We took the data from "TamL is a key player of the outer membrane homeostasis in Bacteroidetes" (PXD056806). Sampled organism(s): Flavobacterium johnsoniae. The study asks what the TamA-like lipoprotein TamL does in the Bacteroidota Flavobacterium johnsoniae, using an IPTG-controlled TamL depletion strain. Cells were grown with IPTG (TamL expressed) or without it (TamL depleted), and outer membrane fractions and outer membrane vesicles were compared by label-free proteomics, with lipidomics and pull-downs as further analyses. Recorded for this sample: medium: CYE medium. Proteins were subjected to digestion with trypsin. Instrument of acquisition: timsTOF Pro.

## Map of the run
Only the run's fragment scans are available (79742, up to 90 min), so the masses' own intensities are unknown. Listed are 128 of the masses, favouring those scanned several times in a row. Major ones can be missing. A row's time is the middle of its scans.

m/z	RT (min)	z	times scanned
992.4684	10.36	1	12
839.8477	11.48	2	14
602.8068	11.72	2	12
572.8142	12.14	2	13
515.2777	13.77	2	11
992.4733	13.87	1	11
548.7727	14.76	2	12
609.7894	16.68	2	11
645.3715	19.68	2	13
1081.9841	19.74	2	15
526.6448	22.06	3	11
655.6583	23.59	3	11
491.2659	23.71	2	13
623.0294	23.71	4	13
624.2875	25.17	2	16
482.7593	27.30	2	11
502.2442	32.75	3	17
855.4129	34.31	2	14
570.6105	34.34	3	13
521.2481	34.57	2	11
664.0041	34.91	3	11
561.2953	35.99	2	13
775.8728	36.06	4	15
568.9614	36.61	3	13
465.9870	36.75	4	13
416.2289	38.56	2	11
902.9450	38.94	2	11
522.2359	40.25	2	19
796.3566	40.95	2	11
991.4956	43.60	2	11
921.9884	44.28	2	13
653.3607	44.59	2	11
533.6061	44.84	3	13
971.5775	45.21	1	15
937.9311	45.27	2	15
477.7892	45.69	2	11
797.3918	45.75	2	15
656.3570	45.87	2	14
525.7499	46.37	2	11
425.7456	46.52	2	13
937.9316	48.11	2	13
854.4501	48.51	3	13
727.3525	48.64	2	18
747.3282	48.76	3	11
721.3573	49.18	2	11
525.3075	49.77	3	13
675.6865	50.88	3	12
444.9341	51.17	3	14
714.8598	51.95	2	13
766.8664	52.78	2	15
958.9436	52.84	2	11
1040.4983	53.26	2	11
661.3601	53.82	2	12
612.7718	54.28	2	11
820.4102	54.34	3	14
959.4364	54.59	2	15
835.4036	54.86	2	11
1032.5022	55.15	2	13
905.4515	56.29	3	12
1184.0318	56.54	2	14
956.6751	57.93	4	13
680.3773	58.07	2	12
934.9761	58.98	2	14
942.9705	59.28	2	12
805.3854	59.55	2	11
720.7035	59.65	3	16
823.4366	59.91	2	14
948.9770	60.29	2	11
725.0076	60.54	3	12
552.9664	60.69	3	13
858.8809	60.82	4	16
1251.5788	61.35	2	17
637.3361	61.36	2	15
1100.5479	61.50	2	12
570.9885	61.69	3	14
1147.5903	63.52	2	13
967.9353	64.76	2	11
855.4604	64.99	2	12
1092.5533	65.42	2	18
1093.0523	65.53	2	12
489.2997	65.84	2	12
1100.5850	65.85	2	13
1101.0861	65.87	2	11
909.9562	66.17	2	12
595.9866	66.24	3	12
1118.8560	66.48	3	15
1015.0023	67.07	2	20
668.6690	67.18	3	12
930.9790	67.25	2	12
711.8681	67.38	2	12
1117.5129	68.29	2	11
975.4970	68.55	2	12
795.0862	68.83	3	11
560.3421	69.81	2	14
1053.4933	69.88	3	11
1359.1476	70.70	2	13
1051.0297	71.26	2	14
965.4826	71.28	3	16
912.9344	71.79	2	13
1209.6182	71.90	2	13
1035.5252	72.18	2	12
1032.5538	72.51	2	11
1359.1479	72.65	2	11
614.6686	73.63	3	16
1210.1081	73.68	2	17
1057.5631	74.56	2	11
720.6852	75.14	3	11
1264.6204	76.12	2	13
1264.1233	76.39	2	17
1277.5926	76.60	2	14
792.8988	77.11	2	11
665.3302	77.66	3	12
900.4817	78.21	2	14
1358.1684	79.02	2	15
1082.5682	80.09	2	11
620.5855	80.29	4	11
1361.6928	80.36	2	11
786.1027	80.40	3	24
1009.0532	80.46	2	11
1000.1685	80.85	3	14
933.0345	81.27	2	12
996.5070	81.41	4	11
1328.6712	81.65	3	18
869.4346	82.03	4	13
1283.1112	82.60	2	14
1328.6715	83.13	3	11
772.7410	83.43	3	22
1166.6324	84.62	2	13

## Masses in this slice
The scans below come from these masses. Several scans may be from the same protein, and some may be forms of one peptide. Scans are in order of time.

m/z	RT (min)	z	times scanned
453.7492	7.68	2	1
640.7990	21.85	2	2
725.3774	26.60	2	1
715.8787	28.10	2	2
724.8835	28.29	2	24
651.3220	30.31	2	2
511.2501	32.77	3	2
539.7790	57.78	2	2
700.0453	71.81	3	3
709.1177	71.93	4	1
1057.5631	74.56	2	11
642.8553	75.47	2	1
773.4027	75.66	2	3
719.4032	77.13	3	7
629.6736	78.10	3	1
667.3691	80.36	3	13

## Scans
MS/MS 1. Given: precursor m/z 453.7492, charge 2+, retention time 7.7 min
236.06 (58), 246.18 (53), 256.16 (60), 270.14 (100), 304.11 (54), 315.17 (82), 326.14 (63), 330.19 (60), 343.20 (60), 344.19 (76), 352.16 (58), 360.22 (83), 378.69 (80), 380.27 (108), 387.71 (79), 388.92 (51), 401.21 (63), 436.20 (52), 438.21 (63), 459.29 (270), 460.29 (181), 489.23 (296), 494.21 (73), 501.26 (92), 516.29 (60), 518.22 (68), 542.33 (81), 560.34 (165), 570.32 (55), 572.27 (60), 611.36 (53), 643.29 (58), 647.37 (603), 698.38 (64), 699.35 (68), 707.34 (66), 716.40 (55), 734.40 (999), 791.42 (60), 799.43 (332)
Plausible peptides:
1. ATSSTVNVK: 0.99
From: SusC-like TonB-dependent receptor (Fjoh_0403, A5FMY7)
Peak assignments: TVN internal 315.17, y3 360.22, y4 459.29, y5-H2O 542.33, y5 560.34, y6 647.37, y7 734.40

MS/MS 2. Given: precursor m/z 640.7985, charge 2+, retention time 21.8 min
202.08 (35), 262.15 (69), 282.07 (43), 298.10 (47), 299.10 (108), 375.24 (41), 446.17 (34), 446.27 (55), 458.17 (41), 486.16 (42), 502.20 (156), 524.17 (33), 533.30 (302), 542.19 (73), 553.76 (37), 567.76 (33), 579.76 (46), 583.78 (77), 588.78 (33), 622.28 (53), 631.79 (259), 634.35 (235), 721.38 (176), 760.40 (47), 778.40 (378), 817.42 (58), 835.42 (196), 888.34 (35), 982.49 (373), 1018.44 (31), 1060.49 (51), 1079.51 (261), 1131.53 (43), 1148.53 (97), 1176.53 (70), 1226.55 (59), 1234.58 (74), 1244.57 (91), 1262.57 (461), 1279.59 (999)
Plausible peptides:
1. NSN[-17.0265]FGGSTSAISR: 0.90
From: SusC-like TonB-dependent receptor (Fjoh_0403, A5FMY7)
Peak assignments: b2 202.08, y2 262.15, b3-NH3 282.07, b3 299.10, y3 375.24, b4 446.17, y4 446.27, b5-NH3 486.16, y5 533.30, y12++ 583.78, p-H2O++ 631.79, y6 634.35, y7 721.38, y8-H2O 760.40, y8 778.40, y9-H2O 817.42, y9 835.42, b10-H2O 888.34, y10 982.49, y11 1079.51, y12-H2O 1148.53

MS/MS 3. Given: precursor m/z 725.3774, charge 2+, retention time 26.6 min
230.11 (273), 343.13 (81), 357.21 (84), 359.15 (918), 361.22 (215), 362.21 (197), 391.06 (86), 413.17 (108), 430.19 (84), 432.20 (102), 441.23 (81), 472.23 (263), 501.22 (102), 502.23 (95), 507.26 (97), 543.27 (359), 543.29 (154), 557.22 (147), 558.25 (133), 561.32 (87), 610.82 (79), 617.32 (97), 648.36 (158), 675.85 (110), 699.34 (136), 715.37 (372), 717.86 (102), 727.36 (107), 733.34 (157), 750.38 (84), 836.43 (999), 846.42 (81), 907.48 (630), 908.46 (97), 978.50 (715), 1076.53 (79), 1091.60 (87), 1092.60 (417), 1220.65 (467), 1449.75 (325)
Plausible peptides:
1. TQEIAATSSTVN[+0.9840]VK: 0.90
From: SusC-like TonB-dependent receptor (Fjoh_0403, A5FMY7)
Peak assignments: b2 230.11, IAAT internal 357.21, b3 359.15, b4 472.23, b5 543.29, y5 561.32, y12++ 610.82, y6 648.36, b7 715.37, y8 836.43, y9 907.48, y10 978.50, y11 1091.60, y12 1220.65, p 1449.75

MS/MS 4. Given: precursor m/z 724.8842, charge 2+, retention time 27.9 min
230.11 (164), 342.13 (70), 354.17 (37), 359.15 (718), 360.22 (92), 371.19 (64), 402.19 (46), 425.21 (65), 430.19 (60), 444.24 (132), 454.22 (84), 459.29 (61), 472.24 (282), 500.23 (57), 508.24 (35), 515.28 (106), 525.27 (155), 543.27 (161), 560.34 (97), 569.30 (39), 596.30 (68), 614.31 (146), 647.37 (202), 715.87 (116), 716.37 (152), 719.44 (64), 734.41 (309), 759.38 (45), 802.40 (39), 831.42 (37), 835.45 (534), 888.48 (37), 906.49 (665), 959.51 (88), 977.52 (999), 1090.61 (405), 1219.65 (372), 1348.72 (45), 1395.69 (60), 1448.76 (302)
Relative to scan 3, this peptide measures about 0.99 Da lighter. Recurring here: that scan's b2, b3, b4 and b5. Shifted by that mass: scan 3's y5 to 560.34, y6 to 647.37, y8 to 835.45, y9 to 906.49, y10 to 977.52.
Plausible peptides:
1. TQEIAATSSTVNVK: 0.99
From: SusC-like TonB-dependent receptor (Fjoh_0403, A5FMY7)
Peak assignments: b2 230.11, b3-NH3 342.13, b3 359.15, y3 360.22, QEI internal 371.19, STVN internal 402.19, a4 444.24, y4 459.29, b4 472.24, a5 515.28, b5-H2O 525.27, b5 543.27, y5 560.34, b6-H2O 596.30, b6 614.31, y6 647.37, p-H2O++ 715.87, p-NH3++ 716.37, y7 734.41, b8 802.40, y8 835.45, y9-H2O 888.48, y9 906.49, y10-H2O 959.51, y10 977.52, y11 1090.61, y12 1219.65, p 1448.76

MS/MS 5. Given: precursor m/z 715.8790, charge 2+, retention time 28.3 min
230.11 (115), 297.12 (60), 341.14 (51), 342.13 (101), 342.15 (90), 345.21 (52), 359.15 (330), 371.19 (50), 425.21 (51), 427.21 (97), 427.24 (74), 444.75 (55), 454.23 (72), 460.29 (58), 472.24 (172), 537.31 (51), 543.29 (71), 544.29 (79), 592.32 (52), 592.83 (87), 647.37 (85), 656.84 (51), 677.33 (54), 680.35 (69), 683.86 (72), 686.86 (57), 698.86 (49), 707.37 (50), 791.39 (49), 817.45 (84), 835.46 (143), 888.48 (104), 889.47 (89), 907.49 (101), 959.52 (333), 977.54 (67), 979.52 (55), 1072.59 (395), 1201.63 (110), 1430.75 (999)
Plausible peptides:
1. TQEIAAT[-18.0106]SSTVNVK: 0.20
2. TQEIAATS[-18.0106]STVNVK: 0.15
Positional isomers that this scan does not fully resolve.
From: SusC-like TonB-dependent receptor (Fjoh_0403, A5FMY7), if the peptide is right
Peak assignments, taking the likeliest candidate: b2 230.11, b3-H2O 341.14, b3-NH3 342.13, b3 359.15, y9++ 444.75, b4-H2O 454.23, b4 472.24, y12-H2O++ 592.32, y6 647.37, y13-NH3++ 656.84, p-NH3++ 707.37, y8 817.45, y9 888.48, y10 959.52, y11 1072.59, y12 1201.63, p 1430.75

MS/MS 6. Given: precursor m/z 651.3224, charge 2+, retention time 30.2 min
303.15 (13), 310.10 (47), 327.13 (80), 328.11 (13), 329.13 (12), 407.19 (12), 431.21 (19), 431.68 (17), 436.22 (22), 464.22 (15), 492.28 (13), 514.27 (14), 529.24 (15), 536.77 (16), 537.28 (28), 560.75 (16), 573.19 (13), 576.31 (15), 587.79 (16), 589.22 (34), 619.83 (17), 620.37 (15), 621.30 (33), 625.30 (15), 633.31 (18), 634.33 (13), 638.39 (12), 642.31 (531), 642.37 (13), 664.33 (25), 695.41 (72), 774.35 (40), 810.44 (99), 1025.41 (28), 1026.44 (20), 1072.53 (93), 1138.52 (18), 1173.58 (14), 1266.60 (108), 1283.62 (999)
Plausible peptides:
1. QTDFDGKYSIK: 0.99
From: SusC-like TonB-dependent receptor (Fjoh_0403, A5FMY7)
Peak assignments: b3-H2O 327.13, b3-NH3 328.11, GKYS internal 436.22, DGKY internal 464.22, y4-H2O 492.28, y9++ 536.77, b5-H2O 589.22, y5-H2O 620.37, y5 638.39, p-H2O++ 642.31, y6 695.41, b7-H2O 774.35, y7 810.44, b9-NH3 1025.41, y9 1072.53, y10 1173.58

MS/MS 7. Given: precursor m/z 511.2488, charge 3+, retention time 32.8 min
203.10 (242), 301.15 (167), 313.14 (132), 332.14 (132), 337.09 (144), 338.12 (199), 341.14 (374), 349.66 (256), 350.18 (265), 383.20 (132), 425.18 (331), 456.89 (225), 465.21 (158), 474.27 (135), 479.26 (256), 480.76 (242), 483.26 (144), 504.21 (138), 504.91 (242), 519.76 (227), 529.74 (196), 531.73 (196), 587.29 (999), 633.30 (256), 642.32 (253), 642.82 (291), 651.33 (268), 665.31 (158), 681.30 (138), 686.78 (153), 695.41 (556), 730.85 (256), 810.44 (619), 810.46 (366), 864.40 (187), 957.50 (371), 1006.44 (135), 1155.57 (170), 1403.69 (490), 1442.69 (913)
Compared with scan 6, the neutral mass is about 230.09 Da heavier. Shared peaks include scan 6's y6 and y7. Moved by the same mass: that scan's y10 to 1403.69 (y12 here).
Plausible peptides:
1. AGTQ[+0.9840]TDFDGKYSIK: 0.70
2. AGTQTDFDGKYSIK picked at isotope +1: 0.10
A deamidated peptide is hard to tell from a heavier isotope of the unmodified one.
From: SusC-like TonB-dependent receptor (Fjoh_0403, A5FMY7), if the peptide is right
Peak assignments, taking the likeliest candidate: DGK internal 301.15, b4-H2O 341.14, y8++ 479.26, y10++ 587.29, y11-H2O++ 642.82, y6 695.41, y13++ 730.85, y7 810.44, y8 957.50, y10-H2O 1155.57, y12 1403.69, y13-H2O 1442.69

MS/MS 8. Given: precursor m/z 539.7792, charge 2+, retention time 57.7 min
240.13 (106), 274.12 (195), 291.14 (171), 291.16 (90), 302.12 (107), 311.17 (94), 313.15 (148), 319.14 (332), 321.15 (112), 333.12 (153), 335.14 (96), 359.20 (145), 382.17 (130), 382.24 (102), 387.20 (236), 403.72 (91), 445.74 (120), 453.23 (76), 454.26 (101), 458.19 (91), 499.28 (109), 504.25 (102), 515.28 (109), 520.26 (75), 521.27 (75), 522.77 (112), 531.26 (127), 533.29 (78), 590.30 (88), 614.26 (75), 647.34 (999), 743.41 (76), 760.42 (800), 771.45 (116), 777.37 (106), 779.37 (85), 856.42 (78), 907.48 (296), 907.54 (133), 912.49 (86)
Plausible peptides:
1. GNFLNELSGK: 0.99
From: SusC-like TonB-dependent receptor (Fjoh_0403, A5FMY7)
Peak assignments: a3 291.14, y3 291.16, b3-NH3 302.12, b3 319.14, y8-NH3++ 445.74, y5-H2O 515.28, p-NH3++ 531.26, y5 533.29, y6 647.34, y7 760.42, y8 907.48

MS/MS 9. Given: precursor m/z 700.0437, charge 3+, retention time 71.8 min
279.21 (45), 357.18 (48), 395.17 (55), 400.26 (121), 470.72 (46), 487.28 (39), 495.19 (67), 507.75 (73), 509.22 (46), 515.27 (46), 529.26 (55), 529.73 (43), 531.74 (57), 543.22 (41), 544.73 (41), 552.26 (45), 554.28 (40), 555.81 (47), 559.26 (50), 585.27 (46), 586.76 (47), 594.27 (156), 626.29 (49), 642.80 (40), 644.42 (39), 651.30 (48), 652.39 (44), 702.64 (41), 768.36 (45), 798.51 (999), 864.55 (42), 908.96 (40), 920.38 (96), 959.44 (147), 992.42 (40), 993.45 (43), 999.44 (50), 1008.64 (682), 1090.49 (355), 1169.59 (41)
Plausible peptides:
1. AVSGTVSDNAGMPLPGVSVLVK: 0.60
From: SusC-like TonB-dependent receptor (Fjoh_0403, A5FMY7), if the peptide is right
Peak assignments: a6 487.28, b6 515.27, y6 644.42, y8 798.51, b11 959.44, y10 1008.64, b12 1090.49

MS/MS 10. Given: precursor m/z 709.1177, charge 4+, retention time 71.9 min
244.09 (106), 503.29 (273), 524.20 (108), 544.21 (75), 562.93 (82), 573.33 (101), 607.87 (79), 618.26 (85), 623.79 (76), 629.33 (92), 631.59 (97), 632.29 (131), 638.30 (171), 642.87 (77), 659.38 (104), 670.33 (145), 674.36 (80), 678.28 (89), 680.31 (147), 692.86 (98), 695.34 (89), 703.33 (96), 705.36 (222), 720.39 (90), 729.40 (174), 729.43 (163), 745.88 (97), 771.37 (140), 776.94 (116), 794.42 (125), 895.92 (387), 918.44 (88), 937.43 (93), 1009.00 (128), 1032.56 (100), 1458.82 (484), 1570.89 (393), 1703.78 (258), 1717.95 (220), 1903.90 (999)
Plausible peptides:
1. GGDLRNGTSSGNFLNELSGKVAGVNITR: 0.90
From: SusC-like TonB-dependent receptor (Fjoh_0403, A5FMY7)
Peak assignments: y4 503.29, y16+++ 573.33, y12++ 607.87, b13++ 632.29, y6 659.38, b7 670.33, b14-NH3++ 680.31, y14-H2O++ 720.39, y14++ 729.40, b8 771.37, y15-H2O++ 776.94, y15 1570.89, y16 1717.95

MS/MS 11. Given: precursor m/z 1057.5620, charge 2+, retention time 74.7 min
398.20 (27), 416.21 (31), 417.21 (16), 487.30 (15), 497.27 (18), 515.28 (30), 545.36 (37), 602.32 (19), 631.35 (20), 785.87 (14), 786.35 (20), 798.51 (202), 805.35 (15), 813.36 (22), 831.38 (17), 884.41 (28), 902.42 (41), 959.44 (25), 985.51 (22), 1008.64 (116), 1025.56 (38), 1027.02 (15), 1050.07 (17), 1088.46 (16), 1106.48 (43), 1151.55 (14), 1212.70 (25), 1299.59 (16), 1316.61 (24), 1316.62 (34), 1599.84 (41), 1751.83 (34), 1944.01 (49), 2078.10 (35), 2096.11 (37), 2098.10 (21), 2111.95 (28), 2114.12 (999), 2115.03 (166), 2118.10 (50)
Plausible peptides:
1. AVSGTVSDNAGM[+15.9949]PLPGVSVLVK: 0.90
From: SusC-like TonB-dependent receptor (Fjoh_0403, A5FMY7)
Peak assignments: b5-H2O 398.20, b5 416.21, b6-H2O 497.27, b6 515.28, y5 545.36, b7 602.32, y8 798.51, b9-H2O 813.36, b9 831.38, b10-H2O 884.41, b10 902.42, b11 959.44, y10 1008.64, p-CH4SO++ 1025.56, b12-H2O 1088.46, b12 1106.48, y12 1212.70, b14-NH3 1299.59, b14 1316.62, y16 1599.84, y20 1944.01, p 2114.12

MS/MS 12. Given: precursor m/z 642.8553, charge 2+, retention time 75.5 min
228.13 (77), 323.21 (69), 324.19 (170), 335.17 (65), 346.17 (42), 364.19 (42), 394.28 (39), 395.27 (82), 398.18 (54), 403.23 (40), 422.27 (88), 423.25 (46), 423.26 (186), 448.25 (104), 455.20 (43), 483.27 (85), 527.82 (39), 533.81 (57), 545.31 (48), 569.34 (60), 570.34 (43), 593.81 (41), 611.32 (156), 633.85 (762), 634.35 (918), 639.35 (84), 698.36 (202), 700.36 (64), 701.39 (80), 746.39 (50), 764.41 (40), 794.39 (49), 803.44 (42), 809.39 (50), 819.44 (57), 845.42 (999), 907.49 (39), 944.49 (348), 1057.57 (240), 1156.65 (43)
Plausible peptides:
1. QVLVFSYIGMK: 0.99
From: SusC-like TonB-dependent receptor (Fjoh_0403, A5FMY7)
Peak assignments: b2 228.13, b3-H2O 323.21, b3-NH3 324.19, y3 335.17, SYI internal 364.19, b4-H2O 422.27, b4-NH3 423.26, b5-H2O 569.34, y5 611.32, p-H2O++ 633.85, p-H2O++ iso1 634.35, y6 698.36, b7-H2O 819.44, y7 845.42, y8 944.49, y9 1057.57, y10 1156.65

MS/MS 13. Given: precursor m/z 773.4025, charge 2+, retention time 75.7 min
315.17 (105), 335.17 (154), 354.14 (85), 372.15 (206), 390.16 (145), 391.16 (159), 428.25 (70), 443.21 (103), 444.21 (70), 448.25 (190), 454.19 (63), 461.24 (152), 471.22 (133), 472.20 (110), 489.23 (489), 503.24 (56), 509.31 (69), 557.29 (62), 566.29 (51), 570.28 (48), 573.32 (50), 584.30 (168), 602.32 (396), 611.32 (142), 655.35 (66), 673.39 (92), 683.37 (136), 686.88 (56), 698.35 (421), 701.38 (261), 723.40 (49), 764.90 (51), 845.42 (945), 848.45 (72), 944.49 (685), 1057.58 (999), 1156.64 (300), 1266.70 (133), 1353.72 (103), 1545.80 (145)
Compared with scan 12, the neutral mass is about 261.09 Da heavier. Shared peaks include that scan's y3, y5, y6, y7, y8, y9 and y10. Shifted by that mass: scan 12's b2 to 489.23 (b5 here).
Plausible peptides:
1. SSSQVLVFSYIGMK: 0.99
From: SusC-like TonB-dependent receptor (Fjoh_0403, A5FMY7)
Peak assignments: SQV internal 315.17, y3 335.17, b4-H2O 372.15, b4 390.16, SQVL internal 428.25, y4 448.25, a5 461.24, b5-H2O 471.22, b5-NH3 472.20, b5 489.23, b6-H2O 584.30, b6 602.32, y5 611.32, a7 673.39, b7-H2O 683.37, y6 698.35, b7 701.38, y7 845.42, b8 848.45, y8 944.49, y9 1057.58, y10 1156.64, y11-H2O 1266.70, y12-H2O 1353.72, p 1545.80

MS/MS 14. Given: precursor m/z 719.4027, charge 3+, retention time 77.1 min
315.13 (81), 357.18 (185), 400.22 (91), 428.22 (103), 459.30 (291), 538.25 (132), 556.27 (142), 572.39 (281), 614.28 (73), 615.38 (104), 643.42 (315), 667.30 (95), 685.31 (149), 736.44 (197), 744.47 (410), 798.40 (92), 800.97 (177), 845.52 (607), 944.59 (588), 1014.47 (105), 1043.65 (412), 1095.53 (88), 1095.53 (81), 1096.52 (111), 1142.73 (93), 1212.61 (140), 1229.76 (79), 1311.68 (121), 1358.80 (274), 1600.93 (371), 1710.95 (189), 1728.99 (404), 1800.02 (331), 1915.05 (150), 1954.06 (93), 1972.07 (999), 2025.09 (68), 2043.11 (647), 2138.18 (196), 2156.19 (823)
Plausible peptides:
1. LAGDAQELESVVVTTALGVKR: 0.99
From: SusC-like TonB-dependent receptor (Fjoh_0403, A5FMY7)
Peak assignments: DAQ internal 315.13, b4 357.18, a5 400.22, b5 428.22, y4 459.30, b6 556.27, y5 572.39, y12++ 615.38, y6 643.42, b7-H2O 667.30, b7 685.31, y14++ 736.44, y7 744.47, b8 798.40, y15++ 800.97, y8 845.52, y9 944.59, b10 1014.47, y10 1043.65, b11-H2O 1095.53, b11-NH3 1096.52, y11 1142.73, b12 1212.61, y12 1229.76, b13 1311.68, y13 1358.80, y15 1600.93, y16 1728.99, y17 1800.02, y18 1915.05, y19-H2O 1954.06, y19 1972.07, y20-H2O 2025.09, y20 2043.11, p 2156.19

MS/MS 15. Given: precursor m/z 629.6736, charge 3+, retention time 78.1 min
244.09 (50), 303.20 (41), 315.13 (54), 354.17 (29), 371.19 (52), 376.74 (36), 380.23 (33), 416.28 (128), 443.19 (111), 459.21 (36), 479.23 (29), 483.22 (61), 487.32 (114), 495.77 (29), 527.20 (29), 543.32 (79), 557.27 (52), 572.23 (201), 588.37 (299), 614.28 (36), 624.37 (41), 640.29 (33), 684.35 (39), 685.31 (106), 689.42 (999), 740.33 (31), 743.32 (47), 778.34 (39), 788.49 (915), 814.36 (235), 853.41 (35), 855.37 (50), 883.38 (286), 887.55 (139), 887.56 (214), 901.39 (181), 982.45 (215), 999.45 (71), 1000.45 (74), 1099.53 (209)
Plausible peptides:
1. AGDAQELESVVVTTALGVK: 0.99
From: SusC-like TonB-dependent receptor (Fjoh_0403, A5FMY7)
Peak assignments: b3 244.09, y3 303.20, b4 315.13, QEL internal 371.19, y4 416.28, b5 443.19, ELES internal 459.21, y5 487.32, b6 572.23, y6 588.37, b7 685.31, y7 689.42, y8 788.49, b8 814.36, b9-H2O 883.38, y9 887.56, b9 901.39, b10-H2O 982.45, b10 1000.45, b11 1099.53

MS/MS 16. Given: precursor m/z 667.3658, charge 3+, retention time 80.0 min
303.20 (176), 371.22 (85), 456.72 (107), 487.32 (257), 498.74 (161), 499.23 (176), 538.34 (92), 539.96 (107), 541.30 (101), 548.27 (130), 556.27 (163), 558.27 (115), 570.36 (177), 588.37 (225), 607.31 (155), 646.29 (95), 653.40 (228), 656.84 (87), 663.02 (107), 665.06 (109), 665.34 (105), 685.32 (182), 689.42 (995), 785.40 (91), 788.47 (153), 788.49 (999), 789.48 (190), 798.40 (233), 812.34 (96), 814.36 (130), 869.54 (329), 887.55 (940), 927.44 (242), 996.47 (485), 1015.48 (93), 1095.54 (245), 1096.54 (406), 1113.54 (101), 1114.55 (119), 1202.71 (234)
Relative to scan 15, this peptide measures about 113.08 Da heavier. Recurring here: scan 15's y3, y5, y6, y7, y8 and y9. Moved by the same mass: scan 15's b5 to 556.27 (b6 here), b6 to 685.32 (b7 here), b7 to 798.40 (b8 here), b8 to 927.44 (b9 here), b10 to 1113.54 (b11 here).
Plausible peptides:
1. LAGDAQELESVVVTTALGVK: 0.99
From: SusC-like TonB-dependent receptor (Fjoh_0403, A5FMY7)
Peak assignments: y3 303.20, y5 487.32, b6 556.27, y6-H2O 570.36, y6 588.37, b7 685.32, y7 689.42, y8 788.49, b8 798.40, y9-H2O 869.54, y9 887.55, b9 927.44, b10-H2O 996.47, b11-H2O 1095.54, b11-NH3 1096.54, b11 1113.54, y12 1202.71

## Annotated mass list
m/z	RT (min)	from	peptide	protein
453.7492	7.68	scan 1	ATSSTVNVK	SusC-like TonB-dependent receptor (A5FMY7)
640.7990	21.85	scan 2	NSN[-17.0265]FGGSTSAISR	SusC-like TonB-dependent receptor (A5FMY7)
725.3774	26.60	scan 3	TQEIAATSSTVN[+0.9840]VK	SusC-like TonB-dependent receptor (A5FMY7)
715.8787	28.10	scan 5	TQEIAAT[-18.0106]SSTVNVK (only a guess)	SusC-like TonB-dependent receptor (A5FMY7), if the peptide is right
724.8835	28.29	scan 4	TQEIAATSSTVNVK	SusC-like TonB-dependent receptor (A5FMY7)
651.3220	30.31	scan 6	QTDFDGKYSIK	SusC-like TonB-dependent receptor (A5FMY7)
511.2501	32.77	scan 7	AGTQ[+0.9840]TDFDGKYSIK (uncertain)	SusC-like TonB-dependent receptor (A5FMY7), if the peptide is right
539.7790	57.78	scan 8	GNFLNELSGK	SusC-like TonB-dependent receptor (A5FMY7)
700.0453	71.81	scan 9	AVSGTVSDNAGMPLPGVSVLVK (uncertain)	SusC-like TonB-dependent receptor (A5FMY7), if the peptide is right
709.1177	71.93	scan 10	GGDLRNGTSSGNFLNELSGKVAGVNITR	SusC-like TonB-dependent receptor (A5FMY7)
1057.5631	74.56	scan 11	AVSGTVSDNAGM[+15.9949]PLPGVSVLVK	SusC-like TonB-dependent receptor (A5FMY7)
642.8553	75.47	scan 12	QVLVFSYIGMK	SusC-like TonB-dependent receptor (A5FMY7)
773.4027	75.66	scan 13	SSSQVLVFSYIGMK	SusC-like TonB-dependent receptor (A5FMY7)
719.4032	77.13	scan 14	LAGDAQELESVVVTTALGVKR	SusC-like TonB-dependent receptor (A5FMY7)
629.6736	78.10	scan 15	AGDAQELESVVVTTALGVK	SusC-like TonB-dependent receptor (A5FMY7)
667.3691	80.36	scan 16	LAGDAQELESVVVTTALGVK	SusC-like TonB-dependent receptor (A5FMY7)

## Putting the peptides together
- Scans 1, 2, 3, 4, 6, 8, 10, 11, 12, 13, 14, 15 and 16: 12 peptides of SusC-like TonB-dependent receptor (Fjoh_0403, A5FMY7). These scans cover residues 26-47, 54-64, 66-114 and 128-168 of its 1083 residues. Scans 5, 7 and 9 may belong here too.